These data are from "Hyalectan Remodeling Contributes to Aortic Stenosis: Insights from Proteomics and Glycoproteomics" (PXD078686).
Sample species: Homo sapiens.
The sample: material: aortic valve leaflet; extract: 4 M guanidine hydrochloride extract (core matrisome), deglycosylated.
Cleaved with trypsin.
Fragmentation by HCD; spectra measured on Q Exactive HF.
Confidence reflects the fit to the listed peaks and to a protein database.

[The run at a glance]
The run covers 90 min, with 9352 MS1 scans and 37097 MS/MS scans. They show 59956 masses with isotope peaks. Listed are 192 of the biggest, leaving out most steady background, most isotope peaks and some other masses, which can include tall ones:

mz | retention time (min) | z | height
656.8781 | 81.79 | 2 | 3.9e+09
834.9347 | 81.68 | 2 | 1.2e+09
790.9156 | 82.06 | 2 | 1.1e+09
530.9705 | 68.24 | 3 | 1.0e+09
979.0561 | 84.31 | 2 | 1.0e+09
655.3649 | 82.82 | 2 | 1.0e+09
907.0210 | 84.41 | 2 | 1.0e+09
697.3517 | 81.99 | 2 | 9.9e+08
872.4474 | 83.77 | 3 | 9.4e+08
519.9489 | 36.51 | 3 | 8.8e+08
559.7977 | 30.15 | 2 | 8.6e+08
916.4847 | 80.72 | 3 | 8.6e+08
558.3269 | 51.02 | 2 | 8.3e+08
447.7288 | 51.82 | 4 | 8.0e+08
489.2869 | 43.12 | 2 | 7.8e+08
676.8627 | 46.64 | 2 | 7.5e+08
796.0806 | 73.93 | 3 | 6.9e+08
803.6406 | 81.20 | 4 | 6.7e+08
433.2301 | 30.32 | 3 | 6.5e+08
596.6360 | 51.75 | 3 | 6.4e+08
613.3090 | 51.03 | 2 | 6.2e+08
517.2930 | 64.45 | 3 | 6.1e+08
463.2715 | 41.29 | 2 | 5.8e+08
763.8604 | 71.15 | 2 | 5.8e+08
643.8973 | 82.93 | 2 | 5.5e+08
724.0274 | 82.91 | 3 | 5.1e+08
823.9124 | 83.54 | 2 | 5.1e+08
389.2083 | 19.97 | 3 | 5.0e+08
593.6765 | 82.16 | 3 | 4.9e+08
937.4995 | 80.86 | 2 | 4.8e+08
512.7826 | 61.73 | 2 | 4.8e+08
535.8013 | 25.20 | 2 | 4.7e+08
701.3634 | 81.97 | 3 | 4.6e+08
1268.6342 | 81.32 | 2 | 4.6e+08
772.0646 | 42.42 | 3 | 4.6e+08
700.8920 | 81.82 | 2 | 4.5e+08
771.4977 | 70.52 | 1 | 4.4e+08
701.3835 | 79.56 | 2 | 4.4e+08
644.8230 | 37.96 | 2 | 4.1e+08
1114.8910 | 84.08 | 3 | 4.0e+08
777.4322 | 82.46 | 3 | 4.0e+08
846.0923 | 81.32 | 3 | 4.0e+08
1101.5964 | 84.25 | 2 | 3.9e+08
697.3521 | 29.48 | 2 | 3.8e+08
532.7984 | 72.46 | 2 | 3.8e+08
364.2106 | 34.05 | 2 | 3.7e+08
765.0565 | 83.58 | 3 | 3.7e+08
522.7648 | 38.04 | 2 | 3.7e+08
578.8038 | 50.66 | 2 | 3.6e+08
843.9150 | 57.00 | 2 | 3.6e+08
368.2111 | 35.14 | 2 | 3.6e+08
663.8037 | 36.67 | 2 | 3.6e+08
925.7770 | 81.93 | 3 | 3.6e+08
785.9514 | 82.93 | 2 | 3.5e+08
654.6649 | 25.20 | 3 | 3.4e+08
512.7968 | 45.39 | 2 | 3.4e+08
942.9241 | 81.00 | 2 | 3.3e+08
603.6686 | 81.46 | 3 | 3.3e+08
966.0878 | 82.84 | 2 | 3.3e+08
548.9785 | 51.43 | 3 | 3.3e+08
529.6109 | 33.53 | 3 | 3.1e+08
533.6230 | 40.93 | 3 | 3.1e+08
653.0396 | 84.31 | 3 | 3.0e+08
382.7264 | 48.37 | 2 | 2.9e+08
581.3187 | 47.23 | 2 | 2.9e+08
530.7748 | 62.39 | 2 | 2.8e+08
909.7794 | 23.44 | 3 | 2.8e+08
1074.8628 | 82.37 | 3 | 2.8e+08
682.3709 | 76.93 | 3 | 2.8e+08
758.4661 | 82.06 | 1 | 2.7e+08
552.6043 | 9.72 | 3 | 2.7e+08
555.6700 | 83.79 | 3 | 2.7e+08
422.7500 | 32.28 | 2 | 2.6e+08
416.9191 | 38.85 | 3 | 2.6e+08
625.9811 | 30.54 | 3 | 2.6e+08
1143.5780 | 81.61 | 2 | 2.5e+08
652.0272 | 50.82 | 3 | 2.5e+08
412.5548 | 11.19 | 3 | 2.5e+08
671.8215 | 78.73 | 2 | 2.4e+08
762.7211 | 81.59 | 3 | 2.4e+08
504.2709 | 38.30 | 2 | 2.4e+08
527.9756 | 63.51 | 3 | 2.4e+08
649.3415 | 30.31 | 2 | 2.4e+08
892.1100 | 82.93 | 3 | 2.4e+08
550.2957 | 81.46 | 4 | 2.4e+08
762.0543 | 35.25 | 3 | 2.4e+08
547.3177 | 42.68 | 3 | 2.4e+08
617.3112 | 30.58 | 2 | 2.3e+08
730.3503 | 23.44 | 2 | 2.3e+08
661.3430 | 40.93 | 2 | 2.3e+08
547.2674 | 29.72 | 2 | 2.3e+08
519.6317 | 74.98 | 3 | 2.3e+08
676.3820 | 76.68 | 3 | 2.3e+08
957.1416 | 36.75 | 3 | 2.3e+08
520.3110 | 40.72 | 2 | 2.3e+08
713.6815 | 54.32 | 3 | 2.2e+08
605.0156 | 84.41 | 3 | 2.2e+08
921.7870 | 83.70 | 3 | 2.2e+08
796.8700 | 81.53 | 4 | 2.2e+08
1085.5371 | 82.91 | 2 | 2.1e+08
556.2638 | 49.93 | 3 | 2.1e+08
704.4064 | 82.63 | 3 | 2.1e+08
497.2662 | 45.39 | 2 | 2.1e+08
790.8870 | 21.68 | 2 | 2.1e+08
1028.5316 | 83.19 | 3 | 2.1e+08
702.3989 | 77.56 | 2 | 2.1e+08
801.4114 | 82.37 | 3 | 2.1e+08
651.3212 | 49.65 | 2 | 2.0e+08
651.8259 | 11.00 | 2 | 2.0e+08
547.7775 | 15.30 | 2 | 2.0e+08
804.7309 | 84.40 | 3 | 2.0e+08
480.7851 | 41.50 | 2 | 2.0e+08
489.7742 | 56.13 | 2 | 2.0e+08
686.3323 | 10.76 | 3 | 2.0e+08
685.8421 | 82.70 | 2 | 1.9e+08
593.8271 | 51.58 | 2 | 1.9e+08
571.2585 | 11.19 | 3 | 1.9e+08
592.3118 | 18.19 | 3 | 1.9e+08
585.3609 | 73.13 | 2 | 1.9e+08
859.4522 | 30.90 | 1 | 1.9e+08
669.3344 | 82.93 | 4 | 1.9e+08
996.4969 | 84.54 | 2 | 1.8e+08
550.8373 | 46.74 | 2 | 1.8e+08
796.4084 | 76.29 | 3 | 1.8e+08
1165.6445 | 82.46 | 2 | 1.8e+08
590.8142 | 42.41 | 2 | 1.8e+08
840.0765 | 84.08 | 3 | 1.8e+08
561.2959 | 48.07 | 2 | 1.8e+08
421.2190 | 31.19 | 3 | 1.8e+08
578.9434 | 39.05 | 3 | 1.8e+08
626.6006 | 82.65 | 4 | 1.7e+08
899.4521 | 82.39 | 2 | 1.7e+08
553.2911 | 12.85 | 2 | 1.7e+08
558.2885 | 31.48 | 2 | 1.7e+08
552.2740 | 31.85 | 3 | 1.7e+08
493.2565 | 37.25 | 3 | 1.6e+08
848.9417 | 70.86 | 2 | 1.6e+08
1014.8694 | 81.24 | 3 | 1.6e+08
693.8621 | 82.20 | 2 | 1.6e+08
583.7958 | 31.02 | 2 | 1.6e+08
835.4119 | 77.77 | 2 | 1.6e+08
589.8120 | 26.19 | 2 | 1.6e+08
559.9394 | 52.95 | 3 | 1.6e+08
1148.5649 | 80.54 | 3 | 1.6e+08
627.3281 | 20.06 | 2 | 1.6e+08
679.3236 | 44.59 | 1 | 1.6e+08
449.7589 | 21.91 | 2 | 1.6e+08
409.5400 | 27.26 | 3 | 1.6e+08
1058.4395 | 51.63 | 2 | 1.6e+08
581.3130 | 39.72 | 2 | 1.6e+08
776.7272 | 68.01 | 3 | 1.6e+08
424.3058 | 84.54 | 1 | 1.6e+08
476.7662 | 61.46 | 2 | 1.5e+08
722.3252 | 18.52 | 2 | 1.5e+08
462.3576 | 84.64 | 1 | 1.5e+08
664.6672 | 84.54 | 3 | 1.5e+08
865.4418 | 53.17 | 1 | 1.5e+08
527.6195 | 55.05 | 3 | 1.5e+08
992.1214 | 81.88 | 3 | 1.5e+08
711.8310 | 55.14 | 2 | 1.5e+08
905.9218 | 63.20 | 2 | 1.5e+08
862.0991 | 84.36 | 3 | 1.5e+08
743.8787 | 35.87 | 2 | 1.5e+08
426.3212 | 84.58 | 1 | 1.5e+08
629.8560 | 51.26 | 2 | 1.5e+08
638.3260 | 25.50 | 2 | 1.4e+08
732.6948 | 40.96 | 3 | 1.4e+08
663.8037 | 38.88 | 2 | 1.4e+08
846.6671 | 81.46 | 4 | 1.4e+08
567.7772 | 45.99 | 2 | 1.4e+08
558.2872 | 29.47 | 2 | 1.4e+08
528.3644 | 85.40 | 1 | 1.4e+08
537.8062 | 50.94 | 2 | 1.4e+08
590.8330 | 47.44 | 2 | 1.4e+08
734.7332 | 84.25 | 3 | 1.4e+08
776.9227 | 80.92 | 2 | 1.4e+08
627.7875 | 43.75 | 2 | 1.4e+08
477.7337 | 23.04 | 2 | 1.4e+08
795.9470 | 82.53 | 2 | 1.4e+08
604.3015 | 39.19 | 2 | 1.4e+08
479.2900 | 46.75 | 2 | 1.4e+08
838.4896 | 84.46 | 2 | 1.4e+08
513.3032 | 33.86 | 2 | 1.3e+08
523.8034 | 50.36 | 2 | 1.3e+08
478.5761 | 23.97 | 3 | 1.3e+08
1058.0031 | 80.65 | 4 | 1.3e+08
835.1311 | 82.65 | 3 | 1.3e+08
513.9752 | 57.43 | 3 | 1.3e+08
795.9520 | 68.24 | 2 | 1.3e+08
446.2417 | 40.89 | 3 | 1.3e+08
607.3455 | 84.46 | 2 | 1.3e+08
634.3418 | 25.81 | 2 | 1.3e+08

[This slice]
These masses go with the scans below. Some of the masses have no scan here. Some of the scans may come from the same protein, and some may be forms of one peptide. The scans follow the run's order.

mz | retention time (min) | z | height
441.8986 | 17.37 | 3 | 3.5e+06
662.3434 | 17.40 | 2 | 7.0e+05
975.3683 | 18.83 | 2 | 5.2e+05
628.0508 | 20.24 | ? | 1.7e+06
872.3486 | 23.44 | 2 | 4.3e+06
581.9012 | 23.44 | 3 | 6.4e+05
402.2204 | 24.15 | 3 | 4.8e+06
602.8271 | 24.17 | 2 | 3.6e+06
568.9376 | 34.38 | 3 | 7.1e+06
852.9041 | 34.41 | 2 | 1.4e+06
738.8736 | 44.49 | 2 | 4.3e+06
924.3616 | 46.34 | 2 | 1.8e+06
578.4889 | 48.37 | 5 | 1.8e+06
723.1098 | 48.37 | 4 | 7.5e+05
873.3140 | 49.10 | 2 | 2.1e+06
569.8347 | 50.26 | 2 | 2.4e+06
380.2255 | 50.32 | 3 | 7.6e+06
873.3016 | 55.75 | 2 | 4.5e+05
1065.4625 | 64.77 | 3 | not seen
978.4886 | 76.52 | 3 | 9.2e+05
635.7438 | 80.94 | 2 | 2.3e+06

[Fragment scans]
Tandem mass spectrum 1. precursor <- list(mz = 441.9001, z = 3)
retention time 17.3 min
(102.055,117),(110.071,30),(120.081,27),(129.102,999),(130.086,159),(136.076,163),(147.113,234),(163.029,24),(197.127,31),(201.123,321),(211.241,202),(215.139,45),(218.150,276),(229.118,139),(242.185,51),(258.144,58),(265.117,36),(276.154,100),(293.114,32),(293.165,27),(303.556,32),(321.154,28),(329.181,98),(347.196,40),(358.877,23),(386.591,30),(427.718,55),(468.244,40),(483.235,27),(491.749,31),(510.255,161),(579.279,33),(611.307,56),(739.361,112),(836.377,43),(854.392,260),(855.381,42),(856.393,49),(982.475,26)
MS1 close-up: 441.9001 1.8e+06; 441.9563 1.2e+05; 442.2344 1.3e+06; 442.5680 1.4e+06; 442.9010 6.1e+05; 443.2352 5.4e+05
Candidate: VELKN[Deamidated]GATYEAK (prob. 0.99)
Assignments:
(102.055,117) immonium E,(110.071,30) ?,(120.081,27) ?,(129.102,999) y(1)-H2O,(130.086,159) y(1)-NH3,(136.076,163) immonium Y,(147.113,234) y(1),(163.029,24) ?,(197.127,31) ?,(201.123,321) a(2),(211.241,202) ?,(215.139,45) ?,(218.150,276) y(2),(229.118,139) b(2),(242.185,51) int(LK),(258.144,58) ?,(265.117,36) int(TY),(276.154,100) ?,(293.114,32) int(YE),(293.165,27) b(5)++,(303.556,32) ?,(321.154,28) ?,(329.181,98) y(3)-H2O,(347.196,40) y(3),(358.877,23) ?,(386.591,30) ?,(427.718,55) ?,(468.244,40) ?,(483.235,27) y(9)-NH3++,(491.749,31) y(9)++,(510.255,161) y(4),(579.279,33) ?,(611.307,56) y(5),(739.361,112) y(7),(836.377,43) y(8)-H2O,(854.392,260) y(8),(855.381,42) ?,(856.393,49) ?,(982.475,26) y(9)

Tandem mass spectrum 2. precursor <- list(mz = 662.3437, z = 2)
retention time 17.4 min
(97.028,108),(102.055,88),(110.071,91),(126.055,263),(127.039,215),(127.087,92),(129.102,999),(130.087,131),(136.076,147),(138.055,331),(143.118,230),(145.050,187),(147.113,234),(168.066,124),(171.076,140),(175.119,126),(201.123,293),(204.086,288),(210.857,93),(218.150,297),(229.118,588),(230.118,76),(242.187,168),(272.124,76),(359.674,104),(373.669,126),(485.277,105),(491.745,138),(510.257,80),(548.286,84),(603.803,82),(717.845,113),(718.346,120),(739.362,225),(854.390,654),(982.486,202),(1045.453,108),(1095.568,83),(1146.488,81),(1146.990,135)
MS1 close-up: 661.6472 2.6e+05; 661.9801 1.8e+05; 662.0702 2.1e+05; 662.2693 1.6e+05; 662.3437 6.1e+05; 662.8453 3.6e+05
Same neutral mass as scan 1, in a different charge state and at about the same time. The peaks in common include scan 1's b(2), y(1), y(2), y(4), y(7), y(8), y(9) and y(9)++.
Candidate: VELKN[Deamidated]GATYEAK (prob. 0.99)
Assignments:
(97.028,108) ?,(102.055,88) immonium E,(110.071,91) ?,(126.055,263) ?,(127.039,215) ?,(127.087,92) ?,(129.102,999) y(1)-H2O,(130.087,131) y(1)-NH3,(136.076,147) immonium Y,(138.055,331) ?,(143.118,230) ?,(145.050,187) ?,(147.113,234) y(1),(168.066,124) ?,(171.076,140) ?,(175.119,126) ?,(201.123,293) a(2),(204.086,288) ?,(210.857,93) ?,(218.150,297) y(2),(229.118,588) b(2),(230.118,76) ?,(242.187,168) int(LK),(272.124,76) ?,(359.674,104) ?,(373.669,126) ?,(485.277,105) ?,(491.745,138) y(9)++,(510.257,80) y(4),(548.286,84) y(10)++,(603.803,82) y(11)-H2O++,(717.845,113) ?,(718.346,120) ?,(739.362,225) y(7),(854.390,654) y(8),(982.486,202) y(9),(1045.453,108) ?,(1095.568,83) y(10),(1146.488,81) ?,(1146.990,135) ?

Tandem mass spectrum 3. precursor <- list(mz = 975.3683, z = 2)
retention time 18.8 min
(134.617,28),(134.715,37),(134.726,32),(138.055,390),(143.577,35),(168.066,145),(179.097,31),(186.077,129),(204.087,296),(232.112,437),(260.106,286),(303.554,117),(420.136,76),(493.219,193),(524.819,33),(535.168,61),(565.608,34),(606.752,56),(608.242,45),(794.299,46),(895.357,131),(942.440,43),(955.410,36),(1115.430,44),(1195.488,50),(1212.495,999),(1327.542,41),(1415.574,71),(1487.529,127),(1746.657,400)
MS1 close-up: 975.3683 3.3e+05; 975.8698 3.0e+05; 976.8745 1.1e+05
Candidate: C[Carbamidomethyl]VC[Carbamidomethyl]DPGYTGEDC[Carbamidomethyl]GTR with O-linked sugar of composition HexNAc1 (+203.079 Da); the site is not settled (prob. 0.90)
Assignments:
(134.617,28) ?,(134.715,37) ?,(134.726,32) ?,(138.055,390) HexNAc fragment oxonium,(143.577,35) ?,(168.066,145) HexNAc-2H2O oxonium,(179.097,31) ?,(186.077,129) HexNAc-H2O oxonium,(204.087,296) HexNAc oxonium,(232.112,437) a(2),(260.106,286) b(2),(303.554,117) ?,(420.136,76) b(3),(493.219,193) y(4),(524.819,33) ?,(535.168,61) b(4),(565.608,34) ?,(606.752,56) y(11)++,(608.242,45) y(5),(794.299,46) y(7),(895.357,131) y(8),(942.440,43) ?,(955.410,36) ?,(1115.430,44) y(10),(1195.488,50) y(11)-NH3,(1212.495,999) y(11),(1327.542,41) y(12),(1415.574,71) ?,(1487.529,127) y(13),(1746.657,400) Y0

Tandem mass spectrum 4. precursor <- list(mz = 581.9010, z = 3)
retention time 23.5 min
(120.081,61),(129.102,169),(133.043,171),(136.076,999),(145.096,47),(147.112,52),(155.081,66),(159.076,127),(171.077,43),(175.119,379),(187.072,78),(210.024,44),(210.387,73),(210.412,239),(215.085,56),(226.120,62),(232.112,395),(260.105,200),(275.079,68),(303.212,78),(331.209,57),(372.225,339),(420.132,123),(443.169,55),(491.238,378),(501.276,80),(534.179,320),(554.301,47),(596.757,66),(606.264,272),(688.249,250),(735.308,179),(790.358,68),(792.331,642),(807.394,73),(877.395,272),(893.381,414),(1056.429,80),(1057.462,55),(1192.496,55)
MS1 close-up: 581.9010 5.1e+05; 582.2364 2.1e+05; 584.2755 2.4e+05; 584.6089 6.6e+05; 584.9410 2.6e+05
Candidate: C[Carbamidomethyl]VC[Carbamidomethyl]NPGYTGEDC[Carbamidomethyl]GVR (prob. 0.99)
Assignments:
(120.081,61) ?,(129.102,169) ?,(133.043,171) a(1),(136.076,999) immonium Y,(145.096,47) ?,(147.112,52) ?,(155.081,66) int(PG),(159.076,127) int(TG),(171.077,43) ?,(175.119,379) y(1),(187.072,78) int(GE),(210.024,44) ?,(210.387,73) ?,(210.412,239) ?,(215.085,56) ?,(226.120,62) ?,(232.112,395) a(2),(260.105,200) b(2),(275.079,68) int(C[Carbamidomethyl]N),(303.212,78) ?,(331.209,57) y(3),(372.225,339) ?,(420.132,123) b(3),(443.169,55) ?,(491.238,378) y(4),(501.276,80) ?,(534.179,320) b(4),(554.301,47) ?,(596.757,66) y(11)-H2O++,(606.264,272) y(5),(688.249,250) b(6),(735.308,179) y(6),(790.358,68) ?,(792.331,642) y(7),(807.394,73) ?,(877.395,272) ?,(893.381,414) y(8),(1056.429,80) y(9),(1057.462,55) ?,(1192.496,55) y(11)-H2O

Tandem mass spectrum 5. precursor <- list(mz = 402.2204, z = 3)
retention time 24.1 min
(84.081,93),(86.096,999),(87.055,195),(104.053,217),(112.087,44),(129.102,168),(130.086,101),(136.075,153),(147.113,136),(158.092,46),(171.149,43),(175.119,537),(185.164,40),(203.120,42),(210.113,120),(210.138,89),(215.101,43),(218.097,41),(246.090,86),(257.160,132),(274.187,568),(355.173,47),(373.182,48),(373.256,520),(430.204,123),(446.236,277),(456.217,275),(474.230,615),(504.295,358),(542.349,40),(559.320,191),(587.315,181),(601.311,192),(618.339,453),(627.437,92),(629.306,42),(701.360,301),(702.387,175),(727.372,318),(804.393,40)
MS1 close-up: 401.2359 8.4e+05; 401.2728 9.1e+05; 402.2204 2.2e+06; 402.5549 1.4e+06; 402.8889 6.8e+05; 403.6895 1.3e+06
Candidate: RESTLNMVVR (prob. 0.99)
Assignments:
(84.081,93) ?,(86.096,999) immonium L/I,(87.055,195) immonium N,(104.053,217) immonium M,(112.087,44) immonium R-NH3,(129.102,168) ?,(130.086,101) ?,(136.075,153) ?,(147.113,136) ?,(158.092,46) y(1)-NH3,(171.149,43) ?,(175.119,537) y(1),(185.164,40) ?,(203.120,42) ?,(210.113,120) ?,(210.138,89) ?,(215.101,43) ?,(218.097,41) int(NM-CO),(246.090,86) int(NM),(257.160,132) y(2)-NH3,(274.187,568) y(2),(355.173,47) b(3)-H2O,(373.182,48) b(3),(373.256,520) y(3),(430.204,123) ?,(446.236,277) a(4),(456.217,275) b(4)-H2O,(474.230,615) b(4),(504.295,358) y(4),(542.349,40) ?,(559.320,191) a(5),(587.315,181) b(5),(601.311,192) y(5)-NH3,(618.339,453) y(5),(627.437,92) ?,(629.306,42) ?,(701.360,301) b(6),(702.387,175) ?,(727.372,318) ?,(804.393,40) ?

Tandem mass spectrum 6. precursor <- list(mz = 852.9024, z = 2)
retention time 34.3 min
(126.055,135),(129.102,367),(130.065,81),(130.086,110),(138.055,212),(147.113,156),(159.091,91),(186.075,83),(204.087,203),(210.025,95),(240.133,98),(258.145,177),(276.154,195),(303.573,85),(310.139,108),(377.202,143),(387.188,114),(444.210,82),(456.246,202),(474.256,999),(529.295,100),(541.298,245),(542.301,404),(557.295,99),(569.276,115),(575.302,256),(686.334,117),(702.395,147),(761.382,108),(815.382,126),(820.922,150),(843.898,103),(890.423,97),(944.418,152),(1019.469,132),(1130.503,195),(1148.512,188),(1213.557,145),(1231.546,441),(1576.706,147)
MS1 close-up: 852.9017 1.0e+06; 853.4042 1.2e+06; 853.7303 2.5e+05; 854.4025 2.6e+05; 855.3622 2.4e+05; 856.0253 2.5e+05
Candidate: KGEELEEEWTPTEK (prob. 0.99)
Assignments:
(126.055,135) ?,(129.102,367) y(1)-H2O,(130.065,81) ?,(130.086,110) y(1)-NH3,(138.055,212) ?,(147.113,156) y(1),(159.091,91) immonium W,(186.075,83) ?,(204.087,203) ?,(210.025,95) ?,(240.133,98) ?,(258.145,177) y(2)-H2O,(276.154,195) y(2),(303.573,85) ?,(310.139,108) ?,(377.202,143) y(3),(387.188,114) ?,(444.210,82) b(4),(456.246,202) y(4)-H2O,(474.256,999) y(4),(529.295,100) a(5),(541.298,245) ?,(542.301,404) ?,(557.295,99) b(5),(569.276,115) ?,(575.302,256) y(5),(686.334,117) b(6),(702.395,147) ?,(761.382,108) y(6),(815.382,126) b(7),(820.922,150) ?,(843.898,103) precursor-H2O++,(890.423,97) y(7),(944.418,152) b(8),(1019.469,132) y(8),(1130.503,195) b(9),(1148.512,188) y(9),(1213.557,145) ?,(1231.546,441) b(10),(1576.706,147) y(13)

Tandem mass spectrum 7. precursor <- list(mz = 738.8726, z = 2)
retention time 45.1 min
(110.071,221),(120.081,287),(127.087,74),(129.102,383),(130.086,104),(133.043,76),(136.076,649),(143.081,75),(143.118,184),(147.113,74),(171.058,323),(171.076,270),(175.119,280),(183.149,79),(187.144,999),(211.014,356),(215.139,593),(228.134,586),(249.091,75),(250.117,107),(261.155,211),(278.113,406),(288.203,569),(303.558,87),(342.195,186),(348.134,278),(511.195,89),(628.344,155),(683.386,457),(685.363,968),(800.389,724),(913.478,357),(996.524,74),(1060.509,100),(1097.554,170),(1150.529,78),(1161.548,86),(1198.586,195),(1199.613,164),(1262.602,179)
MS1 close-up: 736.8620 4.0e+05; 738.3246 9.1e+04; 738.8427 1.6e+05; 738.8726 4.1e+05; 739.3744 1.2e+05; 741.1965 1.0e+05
Candidate: TITTM[Oxidation]IDGPQDLR (prob. 0.99)
Assignments:
(110.071,221) ?,(120.081,287) ?,(127.087,74) ?,(129.102,383) ?,(130.086,104) ?,(133.043,76) ?,(136.076,649) ?,(143.081,75) ?,(143.118,184) ?,(147.113,74) ?,(171.058,323) ?,(171.076,270) ?,(175.119,280) y(1),(183.149,79) ?,(187.144,999) a(2),(211.014,356) ?,(215.139,593) b(2),(228.134,586) ?,(249.091,75) int(TM[Oxidation]),(250.117,107) ?,(261.155,211) ?,(278.113,406) ?,(288.203,569) y(2),(303.558,87) ?,(342.195,186) ?,(348.134,278) ?,(511.195,89) ?,(628.344,155) y(5),(683.386,457) ?,(685.363,968) y(6),(800.389,724) y(7),(913.478,357) y(8),(996.524,74) ?,(1060.509,100) y(9),(1097.554,170) y(10)-CH4SO,(1150.529,78) ?,(1161.548,86) y(10),(1198.586,195) ?,(1199.613,164) ?,(1262.602,179) y(11)

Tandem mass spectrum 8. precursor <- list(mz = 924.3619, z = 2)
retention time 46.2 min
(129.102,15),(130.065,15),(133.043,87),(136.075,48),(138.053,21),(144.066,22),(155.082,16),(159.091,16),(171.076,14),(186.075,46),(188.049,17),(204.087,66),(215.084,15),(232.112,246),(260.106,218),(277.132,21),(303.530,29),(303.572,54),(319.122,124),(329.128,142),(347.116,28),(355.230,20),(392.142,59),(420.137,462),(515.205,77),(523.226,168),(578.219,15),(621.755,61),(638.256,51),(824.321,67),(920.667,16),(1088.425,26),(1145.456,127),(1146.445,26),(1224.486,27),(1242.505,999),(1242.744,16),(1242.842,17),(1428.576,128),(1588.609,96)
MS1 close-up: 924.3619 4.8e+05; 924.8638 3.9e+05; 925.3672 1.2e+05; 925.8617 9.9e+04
Candidate: C[Carbamidomethyl]VC[Carbamidomethyl]WPGYTGEDC[Carbamidomethyl]STR (prob. 0.99)
Assignments:
(129.102,15) ?,(130.065,15) ?,(133.043,87) a(1),(136.075,48) immonium Y,(138.053,21) ?,(144.066,22) ?,(155.082,16) int(PG),(159.091,16) immonium W,(171.076,14) ?,(186.075,46) ?,(188.049,17) ?,(204.087,66) ?,(215.084,15) ?,(232.112,246) a(2),(260.106,218) b(2),(277.132,21) ?,(303.530,29) ?,(303.572,54) ?,(319.122,124) int(C[Carbamidomethyl]W-CO),(329.128,142) ?,(347.116,28) int(C[Carbamidomethyl]W),(355.230,20) ?,(392.142,59) a(3),(420.137,462) b(3),(515.205,77) ?,(523.226,168) y(4),(578.219,15) ?,(621.755,61) y(11)++,(638.256,51) y(5),(824.321,67) y(7),(920.667,16) ?,(1088.425,26) y(9),(1145.456,127) y(10),(1146.445,26) ?,(1224.486,27) y(11)-H2O,(1242.505,999) y(11),(1242.744,16) ?,(1242.842,17) ?,(1428.576,128) y(12),(1588.609,96) y(13)

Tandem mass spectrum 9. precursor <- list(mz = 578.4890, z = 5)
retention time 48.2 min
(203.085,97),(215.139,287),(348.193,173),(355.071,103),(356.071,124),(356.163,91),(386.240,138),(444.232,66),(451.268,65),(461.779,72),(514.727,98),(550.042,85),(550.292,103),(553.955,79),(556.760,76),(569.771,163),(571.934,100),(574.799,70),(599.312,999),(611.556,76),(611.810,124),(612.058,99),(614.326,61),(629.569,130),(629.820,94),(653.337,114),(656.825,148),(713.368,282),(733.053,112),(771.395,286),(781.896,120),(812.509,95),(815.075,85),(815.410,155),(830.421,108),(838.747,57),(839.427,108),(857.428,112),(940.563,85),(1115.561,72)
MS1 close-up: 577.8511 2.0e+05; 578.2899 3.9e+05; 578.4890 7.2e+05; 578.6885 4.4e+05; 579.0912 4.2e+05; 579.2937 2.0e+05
Candidate: EIMAMN[Deamidated]GNRPIPHIDPSRPMTPQQR isolated at M+1 (prob. 0.75); else EIMAMNGN[Deamidated]RPIPHIDPSRPMTPQQR isolated at M+1 (prob. 0.15)
Assignments under the best match:
(203.085,97) int(MA),(215.139,287) a(2),(348.193,173) ?,(355.071,103) ?,(356.071,124) ?,(356.163,91) b(3)-H2O,(386.240,138) ?,(444.232,66) ?,(451.268,65) ?,(461.779,72) ?,(514.727,98) ?,(550.042,85) ?,(550.292,103) ?,(553.955,79) y(14)+++,(556.760,76) ?,(569.771,163) ?,(571.934,100) ?,(574.799,70) ?,(599.312,999) y(10)++,(611.556,76) ?,(611.810,124) ?,(612.058,99) ?,(614.326,61) ?,(629.569,130) ?,(629.820,94) ?,(653.337,114) ?,(656.825,148) y(11)++,(713.368,282) y(12)++,(733.053,112) y(19)+++,(771.395,286) y(20)+++,(781.896,120) y(13)++,(812.509,95) ?,(815.075,85) y(21)+++,(815.410,155) y(21)+++ M+1,(830.421,108) y(14)++,(838.747,57) y(22)+++,(839.427,108) y(7)-H2O,(857.428,112) y(7),(940.563,85) ?,(1115.561,72) ?

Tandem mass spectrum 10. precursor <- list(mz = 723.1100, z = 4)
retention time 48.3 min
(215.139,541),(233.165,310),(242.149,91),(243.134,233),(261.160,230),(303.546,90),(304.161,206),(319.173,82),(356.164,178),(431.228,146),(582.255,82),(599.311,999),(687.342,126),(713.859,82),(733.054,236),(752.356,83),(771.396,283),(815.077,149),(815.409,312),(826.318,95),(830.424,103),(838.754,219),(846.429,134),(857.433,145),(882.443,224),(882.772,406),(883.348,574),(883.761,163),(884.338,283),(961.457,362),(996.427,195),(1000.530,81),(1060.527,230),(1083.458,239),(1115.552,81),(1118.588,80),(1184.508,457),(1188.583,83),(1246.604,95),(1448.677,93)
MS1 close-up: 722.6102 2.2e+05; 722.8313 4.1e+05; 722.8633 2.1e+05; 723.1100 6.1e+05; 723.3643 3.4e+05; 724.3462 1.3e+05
Candidate: EIMAMN[Deamidated]GNRPIPHIDPSRPMTPQQR isolated at M+2 (prob. 0.75); else EIMAMNGN[Deamidated]RPIPHIDPSRPMTPQQR isolated at M+2 (prob. 0.15)
Assignments under the best match:
(215.139,541) a(2),(233.165,310) ?,(242.149,91) ?,(243.134,233) b(2),(261.160,230) ?,(303.546,90) ?,(304.161,206) ?,(319.173,82) ?,(356.164,178) b(3)-H2O,(431.228,146) ?,(582.255,82) ?,(599.311,999) y(10)++,(687.342,126) ?,(713.859,82) ?,(733.054,236) y(19)+++,(752.356,83) ?,(771.396,283) y(20)+++,(815.077,149) y(21)+++,(815.409,312) y(21)+++ M+1,(826.318,95) ?,(830.424,103) y(14)++,(838.754,219) y(22)+++,(846.429,134) ?,(857.433,145) y(7),(882.443,224) y(23)+++,(882.772,406) y(23)+++ M+1,(883.348,574) ?,(883.761,163) ?,(884.338,283) ?,(961.457,362) ?,(996.427,195) ?,(1000.530,81) ?,(1060.527,230) ?,(1083.458,239) ?,(1115.552,81) ?,(1118.588,80) ?,(1184.508,457) ?,(1188.583,83) ?,(1246.604,95) ?,(1448.677,93) ?

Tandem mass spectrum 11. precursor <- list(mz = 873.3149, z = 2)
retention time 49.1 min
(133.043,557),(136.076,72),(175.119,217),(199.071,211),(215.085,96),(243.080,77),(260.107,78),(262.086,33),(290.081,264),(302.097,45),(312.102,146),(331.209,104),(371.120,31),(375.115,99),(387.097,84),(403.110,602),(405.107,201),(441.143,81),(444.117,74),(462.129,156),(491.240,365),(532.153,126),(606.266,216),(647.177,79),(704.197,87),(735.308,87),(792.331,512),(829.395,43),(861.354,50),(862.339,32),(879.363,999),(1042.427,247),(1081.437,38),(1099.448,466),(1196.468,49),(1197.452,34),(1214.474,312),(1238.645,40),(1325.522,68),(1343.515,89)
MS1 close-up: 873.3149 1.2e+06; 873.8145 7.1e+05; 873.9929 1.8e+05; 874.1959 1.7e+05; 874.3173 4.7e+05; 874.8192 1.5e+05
Candidate: C[Pyro-carbamidomethyl]VC[Carbamidomethyl]EDGYSGEDC[Carbamidomethyl]GVR (prob. 0.75)
Assignments:
(133.043,557) immonium C(cam),(136.076,72) immonium Y,(175.119,217) y(1),(199.071,211) ?,(215.085,96) a(2),(243.080,77) b(2),(260.107,78) int(VC[Carbamidomethyl]),(262.086,33) int(C[Carbamidomethyl]E-CO),(290.081,264) int(C[Carbamidomethyl]E),(302.097,45) int(EDG),(312.102,146) ?,(331.209,104) y(3),(371.120,31) ?,(375.115,99) a(3),(387.097,84) int(C[Carbamidomethyl]ED-H2O),(403.110,602) b(3),(405.107,201) int(C[Carbamidomethyl]ED),(441.143,81) ?,(444.117,74) ?,(462.129,156) int(C[Carbamidomethyl]EDG),(491.240,365) y(4),(532.153,126) b(4),(606.266,216) y(5),(647.177,79) b(5),(704.197,87) b(6),(735.308,87) y(6),(792.331,512) y(7),(829.395,43) ?,(861.354,50) y(8)-H2O,(862.339,32) y(8)-NH3,(879.363,999) y(8),(1042.427,247) y(9),(1081.437,38) y(10)-H2O,(1099.448,466) y(10),(1196.468,49) y(11)-H2O,(1197.452,34) y(11)-NH3,(1214.474,312) y(11),(1238.645,40) ?,(1325.522,68) ?,(1343.515,89) y(12)

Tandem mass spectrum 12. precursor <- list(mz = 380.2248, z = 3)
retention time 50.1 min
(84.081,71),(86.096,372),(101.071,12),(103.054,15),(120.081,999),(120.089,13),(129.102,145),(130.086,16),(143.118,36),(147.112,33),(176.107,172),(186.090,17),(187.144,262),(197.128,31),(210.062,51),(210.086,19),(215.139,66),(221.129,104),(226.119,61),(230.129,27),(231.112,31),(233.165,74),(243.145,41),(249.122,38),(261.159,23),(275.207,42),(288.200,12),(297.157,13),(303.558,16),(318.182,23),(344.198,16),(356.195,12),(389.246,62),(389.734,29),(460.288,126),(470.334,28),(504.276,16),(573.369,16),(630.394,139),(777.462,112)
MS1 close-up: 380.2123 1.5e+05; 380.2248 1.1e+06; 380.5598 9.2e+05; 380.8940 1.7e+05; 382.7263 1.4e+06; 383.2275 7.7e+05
Candidate: FTLFGIANKK (prob. 0.99)
Assignments:
(84.081,71) immonium K-NH3,(86.096,372) immonium L/I,(101.071,12) ?,(103.054,15) ?,(120.081,999) immonium F,(120.089,13) ?,(129.102,145) y(1)-H2O,(130.086,16) y(1)-NH3,(143.118,36) ?,(147.112,33) y(1),(176.107,172) ?,(186.090,17) ?,(187.144,262) int(TL-CO),(197.128,31) int(TL-H2O),(210.062,51) ?,(210.086,19) ?,(215.139,66) int(TL),(221.129,104) a(2),(226.119,61) ?,(230.129,27) ?,(231.112,31) b(2)-H2O,(233.165,74) int(LF-CO),(243.145,41) int(NK),(249.122,38) b(2),(261.159,23) int(LF),(275.207,42) y(2),(288.200,12) ?,(297.157,13) ?,(303.558,16) ?,(318.182,23) int(LFG),(344.198,16) b(3)-H2O,(356.195,12) ?,(389.246,62) y(3),(389.734,29) ?,(460.288,126) y(4),(470.334,28) ?,(504.276,16) ?,(573.369,16) y(5),(630.394,139) y(6),(777.462,112) y(7)

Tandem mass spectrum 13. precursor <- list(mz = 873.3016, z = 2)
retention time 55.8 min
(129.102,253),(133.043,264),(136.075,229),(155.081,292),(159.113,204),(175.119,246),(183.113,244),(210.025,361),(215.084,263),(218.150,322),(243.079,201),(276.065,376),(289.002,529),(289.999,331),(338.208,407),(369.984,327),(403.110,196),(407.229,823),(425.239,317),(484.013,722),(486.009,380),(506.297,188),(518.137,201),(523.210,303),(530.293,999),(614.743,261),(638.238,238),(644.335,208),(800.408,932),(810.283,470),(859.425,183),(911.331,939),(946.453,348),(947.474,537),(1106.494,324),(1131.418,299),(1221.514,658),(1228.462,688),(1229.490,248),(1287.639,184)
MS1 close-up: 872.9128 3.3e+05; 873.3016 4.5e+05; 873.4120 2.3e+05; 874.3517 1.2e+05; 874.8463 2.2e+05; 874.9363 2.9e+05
Candidate: C[Pyro-carbamidomethyl]VC[Carbamidomethyl]DPGYTGDDC[Carbamidomethyl]GMR (prob. 0.75)
Assignments:
(129.102,253) ?,(133.043,264) immonium C(cam),(136.075,229) immonium Y,(155.081,292) ?,(159.113,204) ?,(175.119,246) y(1),(183.113,244) ?,(210.025,361) ?,(215.084,263) a(2),(218.150,322) ?,(243.079,201) b(2),(276.065,376) ?,(289.002,529) ?,(289.999,331) ?,(338.208,407) ?,(369.984,327) ?,(403.110,196) b(3),(407.229,823) ?,(425.239,317) ?,(484.013,722) ?,(486.009,380) ?,(506.297,188) ?,(518.137,201) b(4),(523.210,303) y(4),(530.293,999) ?,(614.743,261) y(11)++,(638.238,238) y(5),(644.335,208) ?,(800.408,932) ?,(810.283,470) y(7),(859.425,183) ?,(911.331,939) y(8),(946.453,348) ?,(947.474,537) ?,(1106.494,324) ?,(1131.418,299) y(10),(1221.514,658) ?,(1228.462,688) y(11),(1229.490,248) ?,(1287.639,184) ?

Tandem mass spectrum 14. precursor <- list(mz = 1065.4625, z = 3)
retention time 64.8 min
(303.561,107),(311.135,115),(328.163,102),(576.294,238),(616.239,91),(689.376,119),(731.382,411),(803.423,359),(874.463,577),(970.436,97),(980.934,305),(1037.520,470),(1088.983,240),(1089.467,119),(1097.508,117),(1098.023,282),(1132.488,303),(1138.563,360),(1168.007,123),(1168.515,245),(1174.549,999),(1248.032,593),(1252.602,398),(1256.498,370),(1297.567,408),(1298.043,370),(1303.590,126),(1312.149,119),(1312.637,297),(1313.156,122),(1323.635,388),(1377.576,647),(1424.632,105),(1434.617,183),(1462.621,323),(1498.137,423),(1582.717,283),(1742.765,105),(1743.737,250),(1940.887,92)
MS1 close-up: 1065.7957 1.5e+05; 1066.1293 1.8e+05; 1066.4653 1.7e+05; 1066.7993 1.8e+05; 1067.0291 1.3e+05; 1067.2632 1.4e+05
Candidate: AQAGLC[Carbamidomethyl]VC[Carbamidomethyl]ASSEPVC[Carbamidomethyl]GSDANTYANLC[Carbamidomethyl]QLR and a sodium ion in place of a proton (+21.982 Da), position not fixed by the fragments (prob. 0.90)
Assignments:
(303.561,107) ?,(311.135,115) b(4)-NH3,(328.163,102) b(4),(576.294,238) y(4),(616.239,91) int(PVC[Carbamidomethyl]GSD),(689.376,119) y(5),(731.382,411) ?,(803.423,359) y(6),(874.463,577) y(7),(970.436,97) ?,(980.934,305) ?,(1037.520,470) y(8),(1088.983,240) y(19)++,(1089.467,119) ?,(1097.508,117) ?,(1098.023,282) ?,(1132.488,303) y(20)++,(1138.563,360) y(9),(1168.007,123) y(21)++,(1168.515,245) y(21)++ M+1,(1174.549,999) ?,(1248.032,593) y(22)++,(1252.602,398) y(10),(1256.498,370) b(12),(1297.567,408) y(23)++,(1298.043,370) ?,(1303.590,126) ?,(1312.149,119) ?,(1312.637,297) ?,(1313.156,122) ?,(1323.635,388) y(11),(1377.576,647) y(24)++,(1424.632,105) ?,(1434.617,183) b(14)-H2O,(1462.621,323) y(26)++,(1498.137,423) y(27)++,(1582.717,283) y(14),(1742.765,105) y(15),(1743.737,250) ?,(1940.887,92) ?

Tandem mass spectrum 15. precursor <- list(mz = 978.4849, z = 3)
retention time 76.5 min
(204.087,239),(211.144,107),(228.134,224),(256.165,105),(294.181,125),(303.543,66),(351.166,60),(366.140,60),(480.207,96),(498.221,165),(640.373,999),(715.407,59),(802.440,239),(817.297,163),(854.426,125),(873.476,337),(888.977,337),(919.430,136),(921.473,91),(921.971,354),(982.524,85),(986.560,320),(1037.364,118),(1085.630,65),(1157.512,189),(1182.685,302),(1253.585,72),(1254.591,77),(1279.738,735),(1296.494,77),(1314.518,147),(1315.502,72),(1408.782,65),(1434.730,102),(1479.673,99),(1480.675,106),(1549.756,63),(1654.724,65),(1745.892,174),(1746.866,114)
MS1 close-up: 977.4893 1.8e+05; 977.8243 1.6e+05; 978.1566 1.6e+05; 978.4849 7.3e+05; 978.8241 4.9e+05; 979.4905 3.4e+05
Candidate: INLPPSTGC[Carbamidomethyl]GC[Carbamidomethyl]PP[Oxidation]GTEPPVLASEVQALR (prob. 0.35)
Assignments:
(204.087,239) ?,(211.144,107) int(LP),(228.134,224) b(2),(256.165,105) ?,(294.181,125) int(PPV),(303.543,66) ?,(351.166,60) ?,(366.140,60) ?,(480.207,96) ?,(498.221,165) int(PP[Oxidation]GTE),(640.373,999) y(12)++,(715.407,59) y(6),(802.440,239) y(7),(817.297,163) ?,(854.426,125) ?,(873.476,337) y(8),(888.977,337) y(17)++,(919.430,136) ?,(921.473,91) ?,(921.971,354) ?,(982.524,85) ?,(986.560,320) y(9),(1037.364,118) ?,(1085.630,65) y(10),(1157.512,189) b(11),(1182.685,302) y(11),(1253.585,72) ?,(1254.591,77) ?,(1279.738,735) y(12),(1296.494,77) ?,(1314.518,147) ?,(1315.502,72) ?,(1408.782,65) y(13),(1434.730,102) ?,(1479.673,99) ?,(1480.675,106) ?,(1549.756,63) ?,(1654.724,65) b(16),(1745.892,174) ?,(1746.866,114) ?

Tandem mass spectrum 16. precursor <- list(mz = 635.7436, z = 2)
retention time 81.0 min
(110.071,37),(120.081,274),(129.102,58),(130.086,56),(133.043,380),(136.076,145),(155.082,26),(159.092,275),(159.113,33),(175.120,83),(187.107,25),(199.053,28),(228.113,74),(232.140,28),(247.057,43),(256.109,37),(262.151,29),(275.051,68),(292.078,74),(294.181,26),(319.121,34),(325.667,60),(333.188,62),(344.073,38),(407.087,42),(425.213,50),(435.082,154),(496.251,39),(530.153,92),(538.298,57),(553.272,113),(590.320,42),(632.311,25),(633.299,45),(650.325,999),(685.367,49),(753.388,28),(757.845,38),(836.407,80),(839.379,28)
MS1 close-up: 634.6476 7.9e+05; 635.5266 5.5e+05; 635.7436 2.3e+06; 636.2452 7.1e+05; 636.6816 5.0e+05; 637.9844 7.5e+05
Candidate: C[Pyro-carbamidomethyl]MC[Carbamidomethyl]WPGYTGR (prob. 0.75)
Assignments:
(110.071,37) ?,(120.081,274) ?,(129.102,58) ?,(130.086,56) ?,(133.043,380) immonium C(cam),(136.076,145) immonium Y,(155.082,26) int(PG),(159.092,275) immonium W,(159.113,33) ?,(175.120,83) y(1),(187.107,25) ?,(199.053,28) ?,(228.113,74) ?,(232.140,28) y(2),(247.057,43) a(2),(256.109,37) ?,(262.151,29) ?,(275.051,68) b(2),(292.078,74) int(MC[Carbamidomethyl]),(294.181,26) ?,(319.121,34) ?,(325.667,60) y(6)++,(333.188,62) y(3),(344.073,38) ?,(407.087,42) a(3),(425.213,50) ?,(435.082,154) b(3),(496.251,39) y(4),(530.153,92) ?,(538.298,57) ?,(553.272,113) y(5),(590.320,42) ?,(632.311,25) y(6)-H2O,(633.299,45) y(6)-NH3,(650.325,999) y(6),(685.367,49) ?,(753.388,28) ?,(757.845,38) ?,(836.407,80) y(7),(839.379,28) ?

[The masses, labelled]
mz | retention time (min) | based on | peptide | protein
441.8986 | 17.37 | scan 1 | VELKN[Deamidated]GATYEAK | HTRA1
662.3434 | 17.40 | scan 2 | VELKN[Deamidated]GATYEAK | HTRA1
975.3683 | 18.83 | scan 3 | C[Carbamidomethyl]VC[Carbamidomethyl]DPGYTGEDC[Carbamidomethyl]GTR plus O-linked sugar of composition HexNAc1 (+203.079 Da), site not determined | TNXB
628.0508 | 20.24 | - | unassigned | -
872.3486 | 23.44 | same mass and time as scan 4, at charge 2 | C[Carbamidomethyl]VC[Carbamidomethyl]NPGYTGEDC[Carbamidomethyl]GVR | TNXB
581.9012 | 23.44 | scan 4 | C[Carbamidomethyl]VC[Carbamidomethyl]NPGYTGEDC[Carbamidomethyl]GVR | TNXB
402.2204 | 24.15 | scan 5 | RESTLNMVVR | HTRA1
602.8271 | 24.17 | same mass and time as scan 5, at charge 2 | RESTLNMVVR | HTRA1
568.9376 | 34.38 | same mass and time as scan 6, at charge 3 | KGEELEEEWTPTEK | AEBP1
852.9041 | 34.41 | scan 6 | KGEELEEEWTPTEK | AEBP1
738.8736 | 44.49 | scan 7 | TITTM[Oxidation]IDGPQDLR | TNXB
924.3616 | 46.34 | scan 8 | C[Carbamidomethyl]VC[Carbamidomethyl]WPGYTGEDC[Carbamidomethyl]STR | TNXB
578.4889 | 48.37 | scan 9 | EIMAMN[Deamidated]GNRPIPHIDPSRPMTPQQR isolated at M+1 (uncertain) | AEBP1
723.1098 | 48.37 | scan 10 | EIMAMN[Deamidated]GNRPIPHIDPSRPMTPQQR isolated at M+2 (uncertain) | AEBP1
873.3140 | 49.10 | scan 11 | C[Pyro-carbamidomethyl]VC[Carbamidomethyl]EDGYSGEDC[Carbamidomethyl]GVR (uncertain) | TNXB, if the peptide is right
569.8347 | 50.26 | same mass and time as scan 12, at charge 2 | FTLFGIANKK | TNXB
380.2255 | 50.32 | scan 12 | FTLFGIANKK | TNXB
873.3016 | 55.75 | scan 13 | C[Pyro-carbamidomethyl]VC[Carbamidomethyl]DPGYTGDDC[Carbamidomethyl]GMR (uncertain) | TNXB, if the peptide is right
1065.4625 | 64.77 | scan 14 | AQAGLC[Carbamidomethyl]VC[Carbamidomethyl]ASSEPVC[Carbamidomethyl]GSDANTYANLC[Carbamidomethyl]QLR with a sodium ion in place of a proton (+21.982 Da); the site is not settled | HTRA1
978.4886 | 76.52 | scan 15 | INLPPSTGC[Carbamidomethyl]GC[Carbamidomethyl]PP[Oxidation]GTEPPVLASEVQALR (only a guess) | TNXB, if the peptide is right
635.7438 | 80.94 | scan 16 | C[Pyro-carbamidomethyl]MC[Carbamidomethyl]WPGYTGR (uncertain) | TNXB, if the peptide is right

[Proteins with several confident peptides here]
- Scans 1, 2, 5 and 14: 3 peptides of Serine protease HTRA1 (HTRA1, Q92743). These scans cover residues 105-133, 230-241 and 454-463 of its 480 residues.
- Scans 3, 4, 7, 8 and 12: 5 peptides of Tenascin-X (TNXB, P22105). These scans cover residues 295-309, 326-340, 357-371, 835-847 and 1225-1234 of its 4244 residues. Scans 11, 13, 15 and 16 may belong here too.
- Scans 6, 9 and 10: 2 peptides of Adipocyte enhancer-binding protein 1 (AEBP1, Q8IUX7). These scans cover residues 369-382 and 992-1016 of its 1158 residues.